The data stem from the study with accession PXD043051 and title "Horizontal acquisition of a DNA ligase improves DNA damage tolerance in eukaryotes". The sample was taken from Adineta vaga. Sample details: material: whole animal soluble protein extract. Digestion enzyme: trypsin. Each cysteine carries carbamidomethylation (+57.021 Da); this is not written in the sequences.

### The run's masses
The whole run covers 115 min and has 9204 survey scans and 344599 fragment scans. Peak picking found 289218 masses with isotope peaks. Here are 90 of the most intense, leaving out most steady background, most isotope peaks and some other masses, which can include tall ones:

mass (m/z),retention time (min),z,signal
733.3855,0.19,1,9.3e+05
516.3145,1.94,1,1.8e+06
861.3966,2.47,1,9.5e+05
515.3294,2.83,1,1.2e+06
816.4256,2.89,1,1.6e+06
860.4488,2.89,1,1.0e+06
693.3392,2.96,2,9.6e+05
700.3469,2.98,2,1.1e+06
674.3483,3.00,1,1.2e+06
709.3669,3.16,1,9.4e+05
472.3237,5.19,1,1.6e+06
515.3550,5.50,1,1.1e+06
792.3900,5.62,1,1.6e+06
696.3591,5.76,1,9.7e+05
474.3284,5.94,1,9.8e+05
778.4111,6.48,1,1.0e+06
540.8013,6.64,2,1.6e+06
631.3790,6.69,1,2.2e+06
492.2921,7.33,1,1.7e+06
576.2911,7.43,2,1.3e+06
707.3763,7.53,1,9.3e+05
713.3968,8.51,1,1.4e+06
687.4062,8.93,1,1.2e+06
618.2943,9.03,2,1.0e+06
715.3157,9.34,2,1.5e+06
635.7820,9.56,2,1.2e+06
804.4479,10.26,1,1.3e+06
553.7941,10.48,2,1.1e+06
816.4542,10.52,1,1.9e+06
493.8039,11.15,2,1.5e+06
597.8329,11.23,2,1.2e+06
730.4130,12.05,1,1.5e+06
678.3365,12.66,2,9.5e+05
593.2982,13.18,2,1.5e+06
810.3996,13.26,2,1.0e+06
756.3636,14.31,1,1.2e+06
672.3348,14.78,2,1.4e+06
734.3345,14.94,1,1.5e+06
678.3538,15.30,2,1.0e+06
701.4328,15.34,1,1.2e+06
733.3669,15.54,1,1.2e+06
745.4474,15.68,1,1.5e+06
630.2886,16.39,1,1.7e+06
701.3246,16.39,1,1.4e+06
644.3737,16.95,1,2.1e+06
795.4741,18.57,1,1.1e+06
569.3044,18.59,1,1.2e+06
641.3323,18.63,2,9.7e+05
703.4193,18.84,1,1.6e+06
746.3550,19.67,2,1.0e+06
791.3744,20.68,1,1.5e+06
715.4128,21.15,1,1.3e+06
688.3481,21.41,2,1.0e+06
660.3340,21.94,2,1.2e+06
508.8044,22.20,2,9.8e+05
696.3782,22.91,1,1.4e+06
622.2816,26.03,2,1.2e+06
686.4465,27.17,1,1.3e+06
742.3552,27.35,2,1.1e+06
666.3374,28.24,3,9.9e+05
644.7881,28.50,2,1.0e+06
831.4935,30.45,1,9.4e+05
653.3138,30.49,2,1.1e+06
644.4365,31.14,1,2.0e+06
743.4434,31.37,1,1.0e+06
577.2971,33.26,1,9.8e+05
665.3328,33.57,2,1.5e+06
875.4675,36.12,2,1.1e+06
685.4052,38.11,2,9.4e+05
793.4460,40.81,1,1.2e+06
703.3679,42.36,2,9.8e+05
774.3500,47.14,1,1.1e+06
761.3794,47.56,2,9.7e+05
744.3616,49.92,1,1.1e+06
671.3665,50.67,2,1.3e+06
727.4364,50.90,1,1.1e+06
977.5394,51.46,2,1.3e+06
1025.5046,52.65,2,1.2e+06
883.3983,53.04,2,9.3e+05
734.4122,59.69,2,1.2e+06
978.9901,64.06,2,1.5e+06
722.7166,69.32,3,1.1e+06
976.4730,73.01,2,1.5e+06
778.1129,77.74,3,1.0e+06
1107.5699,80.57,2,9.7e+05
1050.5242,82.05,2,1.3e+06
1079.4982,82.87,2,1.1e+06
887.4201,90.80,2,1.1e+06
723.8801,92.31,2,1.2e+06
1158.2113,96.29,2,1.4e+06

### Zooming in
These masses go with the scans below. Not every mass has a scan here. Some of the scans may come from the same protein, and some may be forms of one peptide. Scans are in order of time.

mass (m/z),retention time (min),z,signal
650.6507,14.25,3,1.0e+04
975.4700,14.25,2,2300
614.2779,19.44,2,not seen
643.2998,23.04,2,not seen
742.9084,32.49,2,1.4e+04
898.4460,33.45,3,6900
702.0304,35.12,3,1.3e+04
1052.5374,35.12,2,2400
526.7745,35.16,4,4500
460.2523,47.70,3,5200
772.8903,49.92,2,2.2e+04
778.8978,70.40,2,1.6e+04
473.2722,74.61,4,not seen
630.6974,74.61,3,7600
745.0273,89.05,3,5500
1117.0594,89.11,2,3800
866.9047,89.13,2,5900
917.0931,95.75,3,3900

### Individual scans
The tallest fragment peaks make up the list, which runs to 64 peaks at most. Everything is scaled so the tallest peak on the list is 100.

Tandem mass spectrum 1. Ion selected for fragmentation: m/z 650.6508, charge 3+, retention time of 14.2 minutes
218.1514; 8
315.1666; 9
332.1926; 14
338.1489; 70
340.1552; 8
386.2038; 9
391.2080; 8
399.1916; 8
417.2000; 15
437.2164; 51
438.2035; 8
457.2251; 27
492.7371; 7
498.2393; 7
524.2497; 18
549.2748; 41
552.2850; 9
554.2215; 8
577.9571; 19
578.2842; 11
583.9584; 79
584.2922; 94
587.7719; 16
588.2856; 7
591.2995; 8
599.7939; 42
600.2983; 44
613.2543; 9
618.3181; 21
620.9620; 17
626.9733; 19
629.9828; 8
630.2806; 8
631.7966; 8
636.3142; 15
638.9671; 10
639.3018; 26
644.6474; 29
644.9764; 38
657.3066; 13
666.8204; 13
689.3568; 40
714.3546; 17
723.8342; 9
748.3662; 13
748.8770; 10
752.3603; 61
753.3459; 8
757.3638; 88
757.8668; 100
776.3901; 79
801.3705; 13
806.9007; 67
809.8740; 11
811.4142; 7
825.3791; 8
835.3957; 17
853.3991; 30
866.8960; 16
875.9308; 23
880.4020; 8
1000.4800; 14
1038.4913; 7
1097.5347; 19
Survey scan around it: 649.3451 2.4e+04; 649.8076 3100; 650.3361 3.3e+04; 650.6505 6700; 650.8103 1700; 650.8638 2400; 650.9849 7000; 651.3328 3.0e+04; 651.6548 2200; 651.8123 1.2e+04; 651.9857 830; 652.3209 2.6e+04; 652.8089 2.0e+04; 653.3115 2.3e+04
Proposed peptide: AEHVSIDTPSHSANTANAK
Confidence: 0.99
Source protein: AD domain-containing protein (B3G4T4, Adineta vaga)
Peak assignments:
218.1514: y2
332.1926: y3
618.3181: y6
689.3568: y7
776.3901: y8
457.2251: y9²⁺
1000.4800: y10
1097.5347: y11
549.2748: y11²⁺
599.7939: y12²⁺
657.3066: y13²⁺
757.3638: y15²⁺
806.9007: y16²⁺
583.9584: y17³⁺
626.9733: y18³⁺
338.1489: b3
437.2164: b4
524.2497: b5
752.3603: b7
853.3991: b8
587.7719: b11²⁺
666.8204: b13²⁺
723.8342: b14²⁺
809.8740: b16²⁺
866.8960: b17²⁺
315.1666: y3-NH3
386.2038: y4-NH3
748.3662: y15-H2O²⁺
835.3957: b8-H2O
801.3705: b16-NH3²⁺
644.6474: p-H2O³⁺
644.9764: p-NH3³⁺
417.2000: SIDT internal
584.2922: y17³⁺ 13C
600.2983: y12²⁺ 13C
757.8668: y15²⁺ 13C

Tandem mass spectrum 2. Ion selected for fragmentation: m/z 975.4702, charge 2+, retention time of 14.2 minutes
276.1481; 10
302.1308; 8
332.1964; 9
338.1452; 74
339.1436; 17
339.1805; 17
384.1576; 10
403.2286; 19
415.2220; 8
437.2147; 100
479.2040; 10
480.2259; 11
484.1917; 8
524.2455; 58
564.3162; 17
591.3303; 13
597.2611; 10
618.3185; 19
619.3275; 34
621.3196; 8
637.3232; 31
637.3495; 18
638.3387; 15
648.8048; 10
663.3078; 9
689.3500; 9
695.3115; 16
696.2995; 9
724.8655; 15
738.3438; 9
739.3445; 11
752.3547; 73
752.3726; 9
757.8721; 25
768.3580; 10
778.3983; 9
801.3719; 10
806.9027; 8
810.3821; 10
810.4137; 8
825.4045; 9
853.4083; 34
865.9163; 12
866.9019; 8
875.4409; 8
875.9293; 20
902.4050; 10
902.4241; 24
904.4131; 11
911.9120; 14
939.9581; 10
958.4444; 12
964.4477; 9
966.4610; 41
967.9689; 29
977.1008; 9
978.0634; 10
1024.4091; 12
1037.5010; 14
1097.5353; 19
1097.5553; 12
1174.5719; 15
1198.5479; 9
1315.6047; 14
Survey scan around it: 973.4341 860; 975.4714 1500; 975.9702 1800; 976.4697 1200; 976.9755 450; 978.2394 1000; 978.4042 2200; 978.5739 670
The same neutral mass as scan 1, at another charge and at about the same time. Recurring here: scan 1's b7, b8, b17²⁺, y3, y6, y7, y11 and y16²⁺.
Proposed peptide: AEHVSIDTPSHSANTANAK
Confidence: 0.99
Source protein: AD domain-containing protein (B3G4T4, Adineta vaga)
Peak assignments:
332.1964: y3
403.2286: y4
618.3185: y6
689.3500: y7
1097.5353: y11
806.9027: y16²⁺
875.4409: y17²⁺
939.9581: y18²⁺
338.1452: b3
437.2147: b4
524.2455: b5
637.3232: b6
752.3547: b7
853.4083: b8
1037.5010: b10
1174.5719: b11
866.9019: b17²⁺
902.4241: b18²⁺
648.8048: y13-NH3²⁺
619.3275: b6-H2O
801.3719: b16-NH3²⁺
966.4610: p-H2O²⁺
415.2220: VSID internal

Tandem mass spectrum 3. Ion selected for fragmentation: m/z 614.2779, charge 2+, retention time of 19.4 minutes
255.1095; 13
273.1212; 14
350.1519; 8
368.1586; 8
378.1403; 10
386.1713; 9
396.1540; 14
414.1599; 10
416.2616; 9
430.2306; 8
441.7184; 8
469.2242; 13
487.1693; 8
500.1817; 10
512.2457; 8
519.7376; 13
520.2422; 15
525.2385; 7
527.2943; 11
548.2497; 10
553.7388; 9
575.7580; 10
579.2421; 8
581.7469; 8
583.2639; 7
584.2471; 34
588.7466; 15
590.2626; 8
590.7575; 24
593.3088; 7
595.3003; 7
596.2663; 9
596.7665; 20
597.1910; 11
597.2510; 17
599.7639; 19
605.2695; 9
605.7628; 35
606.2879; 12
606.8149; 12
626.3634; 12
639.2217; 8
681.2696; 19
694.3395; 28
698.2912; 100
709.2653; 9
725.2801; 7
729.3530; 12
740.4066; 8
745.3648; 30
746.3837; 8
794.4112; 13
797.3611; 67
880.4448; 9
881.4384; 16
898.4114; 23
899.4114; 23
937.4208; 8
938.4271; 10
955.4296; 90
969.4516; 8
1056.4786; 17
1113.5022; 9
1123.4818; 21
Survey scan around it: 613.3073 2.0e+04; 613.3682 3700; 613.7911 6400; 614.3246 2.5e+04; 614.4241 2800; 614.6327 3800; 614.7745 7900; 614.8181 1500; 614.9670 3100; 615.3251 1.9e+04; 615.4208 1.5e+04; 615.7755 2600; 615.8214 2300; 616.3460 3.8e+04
Proposed peptide: NGTGTVNDMYR
Confidence: 0.99
Source protein: Amidohydrolase-related domain-containing protein (XAT740_LOCUS51120, A0A816CZ85, Adineta ricciae)
Peak assignments:
469.2242: y3
584.2471: y4
698.2912: y5
797.3611: y6
898.4114: y7
955.4296: y8
1056.4786: y9
1113.5022: y10
273.1212: b3
681.2696: y5-NH3
937.4208: y8-H2O
519.7376: y9-H2O²⁺
548.2497: y10-H2O²⁺
255.1095: b3-H2O
414.1599: b5-NH3
512.2457: b6-H2O
605.2695: p-H2O²⁺
605.7628: p-NH3²⁺
520.2422: y9-H2O²⁺ 13C
899.4114: y7 13C

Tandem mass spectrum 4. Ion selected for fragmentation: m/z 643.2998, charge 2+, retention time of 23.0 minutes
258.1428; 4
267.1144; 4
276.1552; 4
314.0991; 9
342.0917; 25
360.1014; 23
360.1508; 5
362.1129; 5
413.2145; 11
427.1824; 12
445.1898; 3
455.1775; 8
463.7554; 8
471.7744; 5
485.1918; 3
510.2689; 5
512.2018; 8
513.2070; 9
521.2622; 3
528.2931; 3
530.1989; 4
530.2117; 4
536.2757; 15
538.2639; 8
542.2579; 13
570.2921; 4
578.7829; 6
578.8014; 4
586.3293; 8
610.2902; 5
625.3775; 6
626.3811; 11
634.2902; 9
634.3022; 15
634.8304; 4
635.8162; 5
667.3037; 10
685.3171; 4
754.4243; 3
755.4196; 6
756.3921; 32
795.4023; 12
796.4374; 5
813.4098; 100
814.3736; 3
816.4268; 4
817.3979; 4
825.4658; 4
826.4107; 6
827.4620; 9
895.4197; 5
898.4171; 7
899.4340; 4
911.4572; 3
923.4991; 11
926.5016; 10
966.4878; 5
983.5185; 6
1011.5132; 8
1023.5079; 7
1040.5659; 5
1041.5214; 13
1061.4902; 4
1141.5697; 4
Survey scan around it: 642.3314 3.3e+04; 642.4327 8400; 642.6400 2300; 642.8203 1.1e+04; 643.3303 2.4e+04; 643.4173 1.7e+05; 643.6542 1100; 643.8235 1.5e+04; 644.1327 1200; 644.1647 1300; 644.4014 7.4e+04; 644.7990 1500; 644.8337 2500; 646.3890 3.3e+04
Proposed peptide: EDDLGLTEHEK
Confidence: 0.99
Source protein: Superoxide dismutase [Cu-Zn] (QVE165_LOCUS39128, A0A815N3V0, Adineta steineri)
Peak assignments:
276.1552: y2
413.2145: y3
542.2579: y4
756.3921: y6
813.4098: y7
926.5016: y8
463.7554: y8²⁺
1041.5214: y9
521.2622: y9²⁺
578.7829: y10²⁺
360.1014: b3
530.2117: b5
258.1428: y2-H2O
795.4023: y7-H2O
1023.5079: y9-H2O
342.0917: b3-H2O
455.1775: b4-H2O
512.2018: b5-H2O
634.2902: p-H2O²⁺

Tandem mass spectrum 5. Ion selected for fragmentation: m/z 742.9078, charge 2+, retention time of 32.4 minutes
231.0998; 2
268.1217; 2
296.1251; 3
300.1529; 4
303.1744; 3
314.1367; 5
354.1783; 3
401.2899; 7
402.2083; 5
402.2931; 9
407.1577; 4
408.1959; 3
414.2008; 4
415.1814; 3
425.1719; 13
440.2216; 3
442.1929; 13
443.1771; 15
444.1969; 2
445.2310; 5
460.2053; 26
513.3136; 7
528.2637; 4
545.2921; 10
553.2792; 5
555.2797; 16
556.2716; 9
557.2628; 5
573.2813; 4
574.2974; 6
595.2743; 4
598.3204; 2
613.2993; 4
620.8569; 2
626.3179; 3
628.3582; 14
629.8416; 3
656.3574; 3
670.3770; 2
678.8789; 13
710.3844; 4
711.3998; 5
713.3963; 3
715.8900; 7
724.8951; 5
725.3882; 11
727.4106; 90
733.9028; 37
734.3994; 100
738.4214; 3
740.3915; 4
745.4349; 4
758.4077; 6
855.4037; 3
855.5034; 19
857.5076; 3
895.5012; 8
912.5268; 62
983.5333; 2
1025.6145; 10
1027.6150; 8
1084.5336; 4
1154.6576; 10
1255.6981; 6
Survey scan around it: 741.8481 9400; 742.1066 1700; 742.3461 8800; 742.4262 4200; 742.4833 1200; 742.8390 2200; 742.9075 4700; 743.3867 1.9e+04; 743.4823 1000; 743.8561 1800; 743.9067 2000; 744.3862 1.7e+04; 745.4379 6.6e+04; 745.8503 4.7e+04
Proposed peptide: no reliable match

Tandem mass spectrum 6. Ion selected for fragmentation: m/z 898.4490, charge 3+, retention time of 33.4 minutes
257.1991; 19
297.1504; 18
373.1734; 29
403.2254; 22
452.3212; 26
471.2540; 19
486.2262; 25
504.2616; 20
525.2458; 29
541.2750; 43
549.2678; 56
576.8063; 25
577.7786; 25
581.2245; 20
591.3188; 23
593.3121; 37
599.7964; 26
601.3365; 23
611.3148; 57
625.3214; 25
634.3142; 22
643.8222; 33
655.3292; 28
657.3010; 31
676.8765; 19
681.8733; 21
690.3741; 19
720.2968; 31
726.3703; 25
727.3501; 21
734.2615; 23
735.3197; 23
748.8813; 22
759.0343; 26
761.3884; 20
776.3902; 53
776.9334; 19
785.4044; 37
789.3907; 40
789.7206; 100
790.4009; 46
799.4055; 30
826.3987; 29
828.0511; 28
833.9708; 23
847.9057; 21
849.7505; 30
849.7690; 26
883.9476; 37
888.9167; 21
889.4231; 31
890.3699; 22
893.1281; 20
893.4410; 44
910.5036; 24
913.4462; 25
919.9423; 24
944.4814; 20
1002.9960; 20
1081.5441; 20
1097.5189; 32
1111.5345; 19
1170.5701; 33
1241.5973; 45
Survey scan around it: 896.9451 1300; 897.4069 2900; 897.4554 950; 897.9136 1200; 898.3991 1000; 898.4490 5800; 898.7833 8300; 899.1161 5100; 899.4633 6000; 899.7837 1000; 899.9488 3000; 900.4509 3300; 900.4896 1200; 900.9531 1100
Relative to scan 1, the neutral mass is about 743.39 Da heavier. The peaks in common include scan 1's y8, y11, y11²⁺, y12²⁺ and y13²⁺. Moved by the same mass: that scan's b3 to 1081.5441 (b9 here).
Proposed peptide: IVDPYRAEHVSIDTPSHSANTANAK
Confidence: 0.90
Source protein: AD domain-containing protein (B3G4T4, Adineta vaga)
Peak assignments:
403.2254: y4
776.3902: y8
913.4462: y9
1097.5189: y11
549.2678: y11²⁺
599.7964: y12²⁺
657.3010: y13²⁺
789.3907: y22³⁺
944.4814: b8
1081.5441: b9
541.2750: b9²⁺
634.3142: b11²⁺
1002.9960: b18²⁺
625.3214: b11-H2O²⁺
681.8733: b12-H2O²⁺
790.4009: b14-NH3²⁺
789.7206: y22³⁺ 13C

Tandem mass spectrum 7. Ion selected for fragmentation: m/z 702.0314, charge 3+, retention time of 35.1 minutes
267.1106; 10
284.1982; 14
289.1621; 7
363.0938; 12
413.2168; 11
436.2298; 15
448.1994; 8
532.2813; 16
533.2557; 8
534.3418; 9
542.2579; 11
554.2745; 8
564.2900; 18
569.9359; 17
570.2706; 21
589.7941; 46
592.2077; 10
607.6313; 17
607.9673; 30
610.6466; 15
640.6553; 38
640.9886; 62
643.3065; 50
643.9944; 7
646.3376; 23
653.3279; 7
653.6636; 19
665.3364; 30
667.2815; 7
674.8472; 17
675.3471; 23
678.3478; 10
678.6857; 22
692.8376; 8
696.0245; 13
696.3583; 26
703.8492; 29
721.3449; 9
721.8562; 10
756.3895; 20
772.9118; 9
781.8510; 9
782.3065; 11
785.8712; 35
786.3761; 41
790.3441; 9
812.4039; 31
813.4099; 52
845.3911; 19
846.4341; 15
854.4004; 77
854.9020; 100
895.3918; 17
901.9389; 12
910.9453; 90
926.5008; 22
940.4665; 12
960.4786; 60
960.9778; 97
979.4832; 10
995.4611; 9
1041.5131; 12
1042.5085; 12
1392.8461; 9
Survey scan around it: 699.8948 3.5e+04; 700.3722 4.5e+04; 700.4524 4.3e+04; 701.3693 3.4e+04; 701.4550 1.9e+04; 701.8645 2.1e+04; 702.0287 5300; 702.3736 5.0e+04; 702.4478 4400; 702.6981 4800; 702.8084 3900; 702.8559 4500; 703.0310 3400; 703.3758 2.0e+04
Against scan 4, the neutral mass is about 818.49 Da heavier. Recurring here: scan 4's y3, y4, y6, y7, y8 and y9.
Proposed peptide: ALVLHEREDDLGLTEHEK
Confidence: 0.99
Source protein: Superoxide dismutase [Cu-Zn] (QVE165_LOCUS39128, A0A815N3V0, Adineta steineri)
Peak assignments:
413.2168: y3
542.2579: y4
643.3065: y5
756.3895: y6
813.4099: y7
926.5008: y8
1041.5131: y9
721.3449: y12²⁺
785.8712: y13²⁺
854.4004: y14²⁺
910.9453: y15²⁺
607.6313: y15³⁺
960.4786: y16²⁺
640.6553: y16³⁺
678.3478: y17³⁺
284.1982: b3
534.3418: b5
532.2813: b9²⁺
589.7941: b10²⁺
646.3376: b11²⁺
674.8472: b12²⁺
846.4341: b15²⁺
979.4832: b17²⁺
570.2706: y10-NH3²⁺
845.3911: y14-H2O²⁺
901.9389: y15-H2O²⁺
772.9118: b14-H2O²⁺
696.0245: p-H2O³⁺
696.3583: p-NH3³⁺
267.1106: HE internal
607.9673: y15³⁺ 13C
640.9886: y16³⁺ 13C
675.3471: b12²⁺ 13C
678.6857: y17³⁺ 13C
786.3761: y13²⁺ 13C
854.9020: y14²⁺ 13C
960.9778: y16²⁺ 13C
1042.5085: y9 13C

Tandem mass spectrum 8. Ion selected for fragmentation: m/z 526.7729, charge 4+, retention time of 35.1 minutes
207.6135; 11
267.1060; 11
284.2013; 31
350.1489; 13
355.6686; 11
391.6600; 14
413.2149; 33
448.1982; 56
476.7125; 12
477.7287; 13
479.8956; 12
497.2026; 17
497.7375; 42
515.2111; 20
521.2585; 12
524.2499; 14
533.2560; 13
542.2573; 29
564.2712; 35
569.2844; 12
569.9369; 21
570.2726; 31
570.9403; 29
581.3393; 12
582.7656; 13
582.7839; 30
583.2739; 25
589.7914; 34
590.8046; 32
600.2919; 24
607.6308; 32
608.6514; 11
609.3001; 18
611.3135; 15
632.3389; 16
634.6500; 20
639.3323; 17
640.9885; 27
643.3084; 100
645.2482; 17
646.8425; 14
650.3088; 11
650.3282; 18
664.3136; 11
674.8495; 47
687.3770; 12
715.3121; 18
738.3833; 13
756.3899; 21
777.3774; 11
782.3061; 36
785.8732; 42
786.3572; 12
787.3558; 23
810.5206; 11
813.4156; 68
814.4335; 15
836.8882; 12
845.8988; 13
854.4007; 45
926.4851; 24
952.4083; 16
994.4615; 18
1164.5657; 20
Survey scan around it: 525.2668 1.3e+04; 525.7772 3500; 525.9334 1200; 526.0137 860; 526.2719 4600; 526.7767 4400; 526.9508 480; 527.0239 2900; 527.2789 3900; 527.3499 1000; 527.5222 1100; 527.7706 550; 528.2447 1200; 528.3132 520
Same neutral mass as scan 7, at another charge and at about the same time. Shared peaks include scan 7's y3, y4, y5, y6, y7, y13²⁺, y14²⁺ and y15³⁺.
Proposed peptide: ALVLHEREDDLGLTEHEK
Confidence: 0.99
Source protein: Superoxide dismutase [Cu-Zn] (QVE165_LOCUS39128, A0A815N3V0, Adineta steineri)
Peak assignments:
413.2149: y3
542.2573: y4
643.3084: y5
756.3899: y6
813.4156: y7
785.8732: y13²⁺
524.2499: y13³⁺
854.4007: y14²⁺
569.9369: y14³⁺
607.6308: y15³⁺
284.2013: b3
589.7914: b10²⁺
674.8495: b12²⁺
738.3833: y6-H2O
497.2026: TEHE internal
570.2726: y14³⁺ 13C

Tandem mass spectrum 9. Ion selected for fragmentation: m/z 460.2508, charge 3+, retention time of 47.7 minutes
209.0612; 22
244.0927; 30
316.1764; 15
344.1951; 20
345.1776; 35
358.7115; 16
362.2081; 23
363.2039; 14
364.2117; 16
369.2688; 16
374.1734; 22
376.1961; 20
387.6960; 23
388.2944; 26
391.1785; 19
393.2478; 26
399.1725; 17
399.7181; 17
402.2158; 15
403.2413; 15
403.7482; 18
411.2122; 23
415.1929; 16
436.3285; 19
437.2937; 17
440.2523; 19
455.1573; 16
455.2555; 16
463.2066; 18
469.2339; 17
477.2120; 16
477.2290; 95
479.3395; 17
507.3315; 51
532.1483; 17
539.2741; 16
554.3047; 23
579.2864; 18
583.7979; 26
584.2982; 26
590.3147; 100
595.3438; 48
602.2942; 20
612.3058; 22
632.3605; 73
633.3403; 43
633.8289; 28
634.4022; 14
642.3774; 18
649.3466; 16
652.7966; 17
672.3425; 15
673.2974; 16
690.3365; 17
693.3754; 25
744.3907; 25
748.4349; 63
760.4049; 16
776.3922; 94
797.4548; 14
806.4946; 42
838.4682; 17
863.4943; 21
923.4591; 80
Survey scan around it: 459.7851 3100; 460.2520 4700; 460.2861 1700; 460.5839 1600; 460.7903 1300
Proposed peptide: LVDKFWLDQSK
Confidence: 0.99
Source protein: AD domain-containing protein (B3G4T4, Adineta vaga)
Peak assignments:
362.2081: y3
477.2290: y4
590.3147: y5
776.3922: y6
923.4591: y7
583.7979: y9²⁺
633.3403: y10²⁺
344.1951: y3-H2O
345.1776: y3-NH3
584.2982: y9²⁺ 13C

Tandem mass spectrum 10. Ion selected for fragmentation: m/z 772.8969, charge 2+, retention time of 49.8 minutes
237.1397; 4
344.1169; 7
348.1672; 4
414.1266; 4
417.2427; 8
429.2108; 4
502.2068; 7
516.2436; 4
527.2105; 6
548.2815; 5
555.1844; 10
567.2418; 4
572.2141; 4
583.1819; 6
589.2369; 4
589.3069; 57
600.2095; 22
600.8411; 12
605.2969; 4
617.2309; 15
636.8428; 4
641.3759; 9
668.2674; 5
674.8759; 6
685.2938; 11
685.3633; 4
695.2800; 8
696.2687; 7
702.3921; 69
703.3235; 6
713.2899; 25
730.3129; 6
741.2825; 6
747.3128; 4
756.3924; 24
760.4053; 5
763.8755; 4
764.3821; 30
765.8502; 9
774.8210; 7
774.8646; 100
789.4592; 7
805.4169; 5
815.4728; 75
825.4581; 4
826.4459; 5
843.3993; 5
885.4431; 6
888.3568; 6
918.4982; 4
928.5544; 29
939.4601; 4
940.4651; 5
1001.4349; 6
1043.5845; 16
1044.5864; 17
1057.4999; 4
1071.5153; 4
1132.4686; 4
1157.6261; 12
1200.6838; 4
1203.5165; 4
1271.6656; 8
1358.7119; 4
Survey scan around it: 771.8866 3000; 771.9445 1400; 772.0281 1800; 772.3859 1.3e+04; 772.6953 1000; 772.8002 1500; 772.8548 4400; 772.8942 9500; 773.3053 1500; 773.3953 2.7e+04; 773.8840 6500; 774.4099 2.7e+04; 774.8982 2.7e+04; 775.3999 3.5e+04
Proposed peptide: WSNNDILINNSVR
Confidence: 0.99
Source protein: AD domain-containing protein (B3G4T4, Adineta vaga)
Peak assignments:
589.3069: y5
702.3921: y6
815.4728: y7
928.5544: y8
1043.5845: y9
1157.6261: y10
1271.6656: y11
1358.7119: y12
502.2068: b4
617.2309: b5
730.3129: b6
843.3993: b7
685.3633: y6-NH3
600.2095: b5-NH3
713.2899: b6-NH3
939.4601: b8-NH3
589.2369: a5
763.8755: p-H2O²⁺
764.3821: p-NH3²⁺
344.1169: NND internal
429.2108: INNS internal
940.4651: b8-NH3 13C
1044.5864: y9 13C

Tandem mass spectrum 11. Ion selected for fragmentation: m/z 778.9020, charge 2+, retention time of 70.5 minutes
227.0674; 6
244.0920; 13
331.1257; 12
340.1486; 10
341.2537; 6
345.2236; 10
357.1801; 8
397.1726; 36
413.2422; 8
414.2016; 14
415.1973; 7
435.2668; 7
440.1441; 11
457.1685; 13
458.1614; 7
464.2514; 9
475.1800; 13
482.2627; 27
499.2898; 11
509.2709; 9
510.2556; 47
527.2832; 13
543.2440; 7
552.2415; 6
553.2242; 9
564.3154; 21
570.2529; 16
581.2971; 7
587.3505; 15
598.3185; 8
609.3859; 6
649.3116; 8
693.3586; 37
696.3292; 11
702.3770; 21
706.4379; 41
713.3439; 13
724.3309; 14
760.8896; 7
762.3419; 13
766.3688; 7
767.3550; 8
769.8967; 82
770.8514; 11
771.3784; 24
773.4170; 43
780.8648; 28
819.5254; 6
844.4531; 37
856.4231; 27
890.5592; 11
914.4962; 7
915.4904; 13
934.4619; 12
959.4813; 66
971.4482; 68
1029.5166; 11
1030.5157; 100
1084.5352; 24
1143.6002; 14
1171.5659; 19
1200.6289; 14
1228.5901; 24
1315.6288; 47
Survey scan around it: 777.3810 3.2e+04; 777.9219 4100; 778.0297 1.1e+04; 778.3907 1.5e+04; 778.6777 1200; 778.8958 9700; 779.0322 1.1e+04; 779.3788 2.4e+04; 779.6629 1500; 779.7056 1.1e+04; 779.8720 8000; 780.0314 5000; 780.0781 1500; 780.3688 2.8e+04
Proposed peptide: QLDGLADAADEIGIR
Confidence: 0.99
Source protein: Amidohydrolase-related domain-containing protein (XAT740_LOCUS51120, A0A816CZ85, Adineta ricciae)
Peak assignments:
345.2236: y3
587.3505: y5
702.3770: y6
773.4170: y7
844.4531: y8
959.4813: y9
1030.5157: y10
1143.6002: y11
1200.6289: y12
357.1801: b3
414.2016: b4
527.2832: b5
598.3185: b6
713.3439: b7
340.1486: b3-NH3
397.1726: b4-NH3
509.2709: b5-H2O
510.2556: b5-NH3
581.2971: b6-NH3
696.3292: b7-NH3
766.3688: b8-H2O
767.3550: b8-NH3
499.2898: a5
769.8967: p-H2O²⁺
413.2422: EIGI internal

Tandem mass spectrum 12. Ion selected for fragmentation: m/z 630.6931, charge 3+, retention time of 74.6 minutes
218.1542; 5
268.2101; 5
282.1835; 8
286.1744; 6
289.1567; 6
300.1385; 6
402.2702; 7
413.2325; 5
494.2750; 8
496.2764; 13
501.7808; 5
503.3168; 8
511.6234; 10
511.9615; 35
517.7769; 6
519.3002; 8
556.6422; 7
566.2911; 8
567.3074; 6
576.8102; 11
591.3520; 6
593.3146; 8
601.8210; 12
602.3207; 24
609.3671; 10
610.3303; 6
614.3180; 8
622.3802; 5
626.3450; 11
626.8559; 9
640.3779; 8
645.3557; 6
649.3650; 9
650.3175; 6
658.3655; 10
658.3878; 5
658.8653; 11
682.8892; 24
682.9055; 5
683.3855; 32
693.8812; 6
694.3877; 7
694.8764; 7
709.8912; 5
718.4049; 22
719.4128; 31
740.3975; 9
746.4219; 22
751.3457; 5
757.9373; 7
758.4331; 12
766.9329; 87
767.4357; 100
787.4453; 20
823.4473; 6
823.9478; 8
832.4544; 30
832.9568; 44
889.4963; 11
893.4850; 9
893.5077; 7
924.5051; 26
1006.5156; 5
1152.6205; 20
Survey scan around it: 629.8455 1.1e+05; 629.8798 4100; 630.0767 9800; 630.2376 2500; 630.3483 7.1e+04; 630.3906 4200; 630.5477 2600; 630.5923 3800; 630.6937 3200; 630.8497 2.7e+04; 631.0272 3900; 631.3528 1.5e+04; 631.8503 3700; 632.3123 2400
Proposed peptide: LLMPALVDLHFHTAIAK
Confidence: 0.99
Source protein: Amidohydrolase-related domain-containing protein (XAT740_LOCUS51120, A0A816CZ85, Adineta ricciae)
Peak assignments:
218.1542: y2
402.2702: y4
503.3168: y5
640.3779: y6
787.4453: y7
924.5051: y8
519.3002: y9²⁺
1152.6205: y10
576.8102: y10²⁺
626.3450: y11²⁺
682.8892: y12²⁺
718.4049: y13²⁺
766.9329: y14²⁺
511.6234: y14³⁺
832.4544: y15²⁺
694.3877: b12²⁺
709.8912: y13-NH3²⁺
757.9373: y14-H2O²⁺
823.4473: y15-H2O²⁺
823.9478: y15-NH3²⁺
282.1835: PAL internal
286.1744: TAI internal
300.1385: MPA internal
496.2764: PALVD internal
683.3855: y12²⁺ 13C
758.4331: y14-H2O²⁺ 13C
767.4357: y14²⁺ 13C
832.9568: y15²⁺ 13C

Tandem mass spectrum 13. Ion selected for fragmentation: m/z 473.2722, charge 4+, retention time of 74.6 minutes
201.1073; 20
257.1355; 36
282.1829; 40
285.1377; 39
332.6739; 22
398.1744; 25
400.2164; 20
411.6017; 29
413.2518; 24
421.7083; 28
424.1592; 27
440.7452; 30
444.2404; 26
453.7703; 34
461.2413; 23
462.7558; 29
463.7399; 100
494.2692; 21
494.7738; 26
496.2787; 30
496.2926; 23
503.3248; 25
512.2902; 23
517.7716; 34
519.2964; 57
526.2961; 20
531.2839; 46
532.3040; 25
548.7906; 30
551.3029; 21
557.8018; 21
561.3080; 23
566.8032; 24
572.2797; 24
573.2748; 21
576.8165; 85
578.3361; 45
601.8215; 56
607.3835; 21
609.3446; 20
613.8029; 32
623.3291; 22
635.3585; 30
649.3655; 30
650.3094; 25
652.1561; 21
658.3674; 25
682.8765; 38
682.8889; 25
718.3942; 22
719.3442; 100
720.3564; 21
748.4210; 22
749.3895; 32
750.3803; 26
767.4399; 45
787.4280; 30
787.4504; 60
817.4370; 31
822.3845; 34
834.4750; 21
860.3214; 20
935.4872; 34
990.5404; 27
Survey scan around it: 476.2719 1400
The same neutral mass as scan 12, in a different charge state and at about the same time. Recurring here: that scan's y5, y7, y9²⁺, y10²⁺, y12²⁺ and y13²⁺.
Proposed peptide: LLMPALVDLHFHTAIAK
Confidence: 0.90
Source protein: Amidohydrolase-related domain-containing protein (XAT740_LOCUS51120, A0A816CZ85, Adineta ricciae)
Peak assignments:
503.3248: y5
787.4504: y7
462.7558: y8²⁺
519.2964: y9²⁺
576.8165: y10²⁺
682.8889: y12²⁺
718.3942: y13²⁺
526.2961: b5

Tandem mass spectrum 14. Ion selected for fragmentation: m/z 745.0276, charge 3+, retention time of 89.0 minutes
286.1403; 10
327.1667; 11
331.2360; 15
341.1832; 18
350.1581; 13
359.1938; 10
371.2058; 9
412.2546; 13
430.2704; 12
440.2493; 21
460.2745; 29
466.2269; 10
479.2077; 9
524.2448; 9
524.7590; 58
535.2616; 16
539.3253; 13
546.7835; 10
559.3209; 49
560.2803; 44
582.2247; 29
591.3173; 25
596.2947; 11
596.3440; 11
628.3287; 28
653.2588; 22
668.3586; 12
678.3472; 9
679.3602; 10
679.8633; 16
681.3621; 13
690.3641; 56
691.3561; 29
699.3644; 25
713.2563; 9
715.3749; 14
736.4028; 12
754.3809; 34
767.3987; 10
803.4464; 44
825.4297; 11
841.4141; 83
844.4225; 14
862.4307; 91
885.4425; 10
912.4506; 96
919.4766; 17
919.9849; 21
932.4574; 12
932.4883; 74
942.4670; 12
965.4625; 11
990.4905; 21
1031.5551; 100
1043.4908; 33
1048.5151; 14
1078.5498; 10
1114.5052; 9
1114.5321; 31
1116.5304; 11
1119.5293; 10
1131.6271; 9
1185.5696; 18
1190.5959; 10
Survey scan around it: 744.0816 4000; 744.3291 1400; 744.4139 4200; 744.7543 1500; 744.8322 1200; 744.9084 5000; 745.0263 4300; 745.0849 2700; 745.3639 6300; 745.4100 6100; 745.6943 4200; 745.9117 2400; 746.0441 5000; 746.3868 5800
Proposed peptide: ALDKEAAYWAAMASYMEAIK
Confidence: 0.99
Source protein: Amidohydrolase-related domain-containing protein (XAT740_LOCUS51120, A0A816CZ85, Adineta ricciae)
Peak assignments:
331.2360: y3
460.2745: y4
591.3173: y5
754.3809: y6
841.4141: y7
912.4506: y8
1043.4908: y9
1114.5321: y10
1185.5696: y11
628.3287: b6
699.3644: b7
862.4307: b8
1048.5151: b9
524.7590: b9²⁺
1119.5293: b10
560.2803: b10²⁺
1190.5959: b11
681.3621: b7-H2O
341.1832: b7-H2O²⁺
844.4225: b8-H2O

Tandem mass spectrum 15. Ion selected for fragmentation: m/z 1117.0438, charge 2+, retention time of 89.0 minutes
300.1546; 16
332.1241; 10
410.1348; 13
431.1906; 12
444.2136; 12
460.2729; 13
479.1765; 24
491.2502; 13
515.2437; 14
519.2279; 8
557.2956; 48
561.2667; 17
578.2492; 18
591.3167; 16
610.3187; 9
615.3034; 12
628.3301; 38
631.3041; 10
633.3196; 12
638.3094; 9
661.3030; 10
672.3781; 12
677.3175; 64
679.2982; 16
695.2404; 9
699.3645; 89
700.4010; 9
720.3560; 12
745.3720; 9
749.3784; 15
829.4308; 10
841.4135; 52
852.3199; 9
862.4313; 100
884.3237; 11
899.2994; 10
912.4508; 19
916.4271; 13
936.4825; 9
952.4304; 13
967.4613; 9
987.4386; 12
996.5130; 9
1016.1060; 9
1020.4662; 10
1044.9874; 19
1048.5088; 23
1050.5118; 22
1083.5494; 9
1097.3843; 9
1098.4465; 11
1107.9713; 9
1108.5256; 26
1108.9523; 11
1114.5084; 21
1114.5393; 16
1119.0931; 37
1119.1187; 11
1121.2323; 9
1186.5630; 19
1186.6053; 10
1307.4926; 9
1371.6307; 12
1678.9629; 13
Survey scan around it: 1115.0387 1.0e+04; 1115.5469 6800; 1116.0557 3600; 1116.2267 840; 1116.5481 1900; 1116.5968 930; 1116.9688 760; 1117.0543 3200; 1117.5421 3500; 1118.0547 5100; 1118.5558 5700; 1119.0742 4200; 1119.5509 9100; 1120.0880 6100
Same neutral mass as scan 14, in a different charge state and at about the same time. The peaks in common include scan 14's b7, b8, b9, y4, y5, y7, y8 and y10.
Proposed peptide: ALDKEAAYWAAMASYMEAIK
Confidence: 0.99
Source protein: Amidohydrolase-related domain-containing protein (XAT740_LOCUS51120, A0A816CZ85, Adineta ricciae)
Peak assignments:
460.2729: y4
591.3167: y5
841.4135: y7
912.4508: y8
1114.5393: y10
1371.6307: y12
967.4613: y17²⁺
300.1546: b3
557.2956: b5
628.3301: b6
699.3645: b7
862.4313: b8
1048.5088: b9
987.4386: b18²⁺
677.3175: y12-H2O²⁺
610.3187: b6-H2O
1108.5256: p-NH3²⁺

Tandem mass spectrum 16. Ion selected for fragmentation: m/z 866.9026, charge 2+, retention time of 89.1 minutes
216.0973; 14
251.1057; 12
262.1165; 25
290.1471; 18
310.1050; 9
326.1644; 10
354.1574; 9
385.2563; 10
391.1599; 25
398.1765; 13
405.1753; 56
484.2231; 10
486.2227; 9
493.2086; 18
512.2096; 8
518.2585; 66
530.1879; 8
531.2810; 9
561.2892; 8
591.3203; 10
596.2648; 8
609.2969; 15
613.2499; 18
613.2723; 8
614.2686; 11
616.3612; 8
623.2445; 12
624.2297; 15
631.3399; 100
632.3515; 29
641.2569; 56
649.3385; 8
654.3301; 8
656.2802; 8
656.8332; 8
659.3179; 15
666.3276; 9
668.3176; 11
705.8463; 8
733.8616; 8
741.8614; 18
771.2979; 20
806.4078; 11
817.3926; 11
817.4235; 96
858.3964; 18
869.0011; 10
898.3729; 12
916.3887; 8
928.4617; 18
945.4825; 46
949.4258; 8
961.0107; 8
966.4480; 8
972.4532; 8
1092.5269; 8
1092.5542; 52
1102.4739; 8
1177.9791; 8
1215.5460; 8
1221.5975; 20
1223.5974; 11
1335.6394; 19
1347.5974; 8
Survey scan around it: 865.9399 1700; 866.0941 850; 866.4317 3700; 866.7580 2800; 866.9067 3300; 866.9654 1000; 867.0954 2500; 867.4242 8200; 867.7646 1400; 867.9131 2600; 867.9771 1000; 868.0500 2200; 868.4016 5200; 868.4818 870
Proposed peptide: SYFNEFQWLIDDR
Confidence: 0.99
Source protein: Deoxyribonuclease (EDS130_LOCUS20573, A0A814PXZ4, Adineta ricciae)
Peak assignments:
290.1471: y2
405.1753: y3
518.2585: y4
631.3399: y5
817.4235: y6
945.4825: y7
1092.5542: y8
1221.5975: y9
1335.6394: y10
668.3176: y10²⁺
741.8614: y11²⁺
251.1057: b2
398.1765: b3
512.2096: b4
641.2569: b5
916.3887: b7
1102.4739: b8
1215.5460: b9
928.4617: y7-NH3
659.3179: y10-H2O²⁺
623.2445: b5-H2O
624.2297: b5-NH3
771.2979: b6-NH3
898.3729: b7-H2O
484.2231: a4
858.3964: p-NH3²⁺
391.1599: FNE internal

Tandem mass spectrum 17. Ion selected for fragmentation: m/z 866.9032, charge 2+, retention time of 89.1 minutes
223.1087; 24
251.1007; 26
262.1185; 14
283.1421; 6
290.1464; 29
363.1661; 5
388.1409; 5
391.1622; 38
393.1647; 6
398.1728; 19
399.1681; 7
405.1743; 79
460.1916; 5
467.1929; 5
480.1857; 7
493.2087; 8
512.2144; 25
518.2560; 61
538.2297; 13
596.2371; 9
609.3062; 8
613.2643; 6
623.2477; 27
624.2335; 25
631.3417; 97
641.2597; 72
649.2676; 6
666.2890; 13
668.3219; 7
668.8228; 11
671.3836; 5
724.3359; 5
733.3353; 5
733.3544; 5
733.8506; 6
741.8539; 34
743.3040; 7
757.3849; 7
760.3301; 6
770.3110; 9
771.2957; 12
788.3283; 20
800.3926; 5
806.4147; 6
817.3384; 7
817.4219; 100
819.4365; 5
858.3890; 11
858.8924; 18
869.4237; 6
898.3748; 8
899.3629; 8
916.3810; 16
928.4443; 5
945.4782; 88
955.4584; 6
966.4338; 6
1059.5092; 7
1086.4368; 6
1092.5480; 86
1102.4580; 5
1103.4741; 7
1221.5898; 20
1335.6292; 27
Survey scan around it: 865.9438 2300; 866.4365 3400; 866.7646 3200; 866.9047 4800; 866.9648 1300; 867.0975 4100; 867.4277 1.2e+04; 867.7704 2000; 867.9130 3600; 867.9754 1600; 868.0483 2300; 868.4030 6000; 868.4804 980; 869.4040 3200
The same precursor as scan 16 and at about the same time. Shared peaks include that scan's y5, y6, y7, y8, y9, y10, y10²⁺ and y11²⁺.
Proposed peptide: SYFNEFQWLIDDR
Confidence: 0.99
Source protein: Deoxyribonuclease (EDS130_LOCUS20573, A0A814PXZ4, Adineta ricciae)
Peak assignments:
290.1464: y2
405.1743: y3
518.2560: y4
631.3417: y5
817.4219: y6
945.4782: y7
1092.5480: y8
1221.5898: y9
1335.6292: y10
668.3219: y10²⁺
741.8539: y11²⁺
251.1007: b2
398.1728: b3
512.2144: b4
641.2597: b5
788.3283: b6
916.3810: b7
1102.4580: b8
388.1409: y3-NH3
800.3926: y6-NH3
928.4443: y7-NH3
733.3353: y11-NH3²⁺
623.2477: b5-H2O
624.2335: b5-NH3
770.3110: b6-H2O
771.2957: b6-NH3
898.3748: b7-H2O
899.3629: b7-NH3
223.1087: a2
613.2643: a5
760.3301: a6
858.3890: p-NH3²⁺
262.1185: FN internal
391.1622: FNE internal
538.2297: FNEF internal
668.8228: y10²⁺ 13C
858.8924: p-NH3²⁺ 13C

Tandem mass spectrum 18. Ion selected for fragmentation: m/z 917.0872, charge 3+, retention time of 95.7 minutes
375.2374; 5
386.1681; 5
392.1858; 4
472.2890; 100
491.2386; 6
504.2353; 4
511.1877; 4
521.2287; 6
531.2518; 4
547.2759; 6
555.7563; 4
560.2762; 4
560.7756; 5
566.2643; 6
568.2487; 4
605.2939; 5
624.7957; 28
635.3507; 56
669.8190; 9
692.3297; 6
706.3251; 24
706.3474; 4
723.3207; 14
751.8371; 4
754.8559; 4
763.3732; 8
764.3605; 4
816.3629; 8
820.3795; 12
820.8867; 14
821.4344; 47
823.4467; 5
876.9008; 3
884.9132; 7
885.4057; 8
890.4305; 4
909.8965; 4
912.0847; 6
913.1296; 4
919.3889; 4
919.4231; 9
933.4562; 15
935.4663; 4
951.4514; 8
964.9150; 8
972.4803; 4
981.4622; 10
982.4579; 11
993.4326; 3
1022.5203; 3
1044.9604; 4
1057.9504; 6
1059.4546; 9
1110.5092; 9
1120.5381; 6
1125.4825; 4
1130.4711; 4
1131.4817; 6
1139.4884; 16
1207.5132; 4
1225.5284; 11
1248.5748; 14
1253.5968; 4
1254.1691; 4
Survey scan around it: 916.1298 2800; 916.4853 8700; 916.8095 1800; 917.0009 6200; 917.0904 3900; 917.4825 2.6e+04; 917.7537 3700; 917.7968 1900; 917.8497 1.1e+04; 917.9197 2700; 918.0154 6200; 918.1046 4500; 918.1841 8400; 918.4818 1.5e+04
Proposed peptide: GWNDHLPLWEYLDECWYPSIR
Confidence: 0.99
Source protein: Amidohydrolase-related domain-containing protein (XAT740_LOCUS51120, A0A816CZ85, Adineta ricciae)
Peak assignments:
375.2374: y3
472.2890: y4
635.3507: y5
821.4344: y6
981.4622: y7
491.2386: y7²⁺
1110.5092: y8
555.7563: y8²⁺
1225.5284: y9
669.8190: y10²⁺
1253.5968: y19²⁺
723.3207: b6
820.3795: b7
933.4562: b8
560.2762: b9²⁺
1248.5748: b10
624.7957: b10²⁺
706.3251: b11²⁺
884.9132: b14²⁺
964.9150: b15²⁺
1057.9504: b16²⁺
1139.4884: b17²⁺
1207.5132: y9-H2O
1130.4711: b17-H2O²⁺
521.2287: EYLD internal
560.7756: b9²⁺ 13C
982.4579: y7 13C

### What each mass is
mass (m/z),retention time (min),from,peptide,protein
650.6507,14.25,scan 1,AEHVSIDTPSHSANTANAK,AD domain-containing protein (B3G4T4)
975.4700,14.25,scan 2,AEHVSIDTPSHSANTANAK,AD domain-containing protein (B3G4T4)
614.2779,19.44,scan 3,NGTGTVNDMYR,Amidohydrolase-related domain-containing protein (A0A816CZ85)
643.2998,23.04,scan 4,EDDLGLTEHEK,Superoxide dismutase [Cu-Zn] (A0A815N3V0)
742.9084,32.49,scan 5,unlabelled,-
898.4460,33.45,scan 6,IVDPYRAEHVSIDTPSHSANTANAK,AD domain-containing protein (B3G4T4)
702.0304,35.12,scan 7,ALVLHEREDDLGLTEHEK,Superoxide dismutase [Cu-Zn] (A0A815N3V0)
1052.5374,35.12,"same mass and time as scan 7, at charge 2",ALVLHEREDDLGLTEHEK,Superoxide dismutase [Cu-Zn] (A0A815N3V0)
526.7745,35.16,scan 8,ALVLHEREDDLGLTEHEK,Superoxide dismutase [Cu-Zn] (A0A815N3V0)
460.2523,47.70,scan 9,LVDKFWLDQSK,AD domain-containing protein (B3G4T4)
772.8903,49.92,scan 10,WSNNDILINNSVR,AD domain-containing protein (B3G4T4)
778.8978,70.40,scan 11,QLDGLADAADEIGIR,Amidohydrolase-related domain-containing protein (A0A816CZ85)
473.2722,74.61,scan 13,LLMPALVDLHFHTAIAK,Amidohydrolase-related domain-containing protein (A0A816CZ85)
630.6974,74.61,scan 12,LLMPALVDLHFHTAIAK,Amidohydrolase-related domain-containing protein (A0A816CZ85)
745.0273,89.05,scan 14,ALDKEAAYWAAMASYMEAIK,Amidohydrolase-related domain-containing protein (A0A816CZ85)
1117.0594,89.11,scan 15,ALDKEAAYWAAMASYMEAIK,Amidohydrolase-related domain-containing protein (A0A816CZ85)
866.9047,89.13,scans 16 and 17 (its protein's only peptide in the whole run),SYFNEFQWLIDDR,Deoxyribonuclease (A0A814PXZ4) (rests on one peptide)
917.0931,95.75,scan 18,GWNDHLPLWEYLDECWYPSIR,Amidohydrolase-related domain-containing protein (A0A816CZ85)

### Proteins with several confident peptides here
- Scans 1, 2, 6, 9 and 10: 4 peptides of AD domain-containing protein (B3G4T4, Adineta vaga). These scans cover residues 63-100 and 116-126 of its 148 residues.
- Scans 3, 11, 12, 13, 14, 15 and 18: 5 peptides of Amidohydrolase-related domain-containing protein (XAT740_LOCUS51120, A0A816CZ85, Adineta ricciae). These scans cover residues 59-142 of its 445 residues.
- Scans 4, 7 and 8: 2 peptides of Superoxide dismutase [Cu-Zn] (QVE165_LOCUS39128, A0A815N3V0, Adineta steineri). These scans cover residues 145-162 of its 221 residues.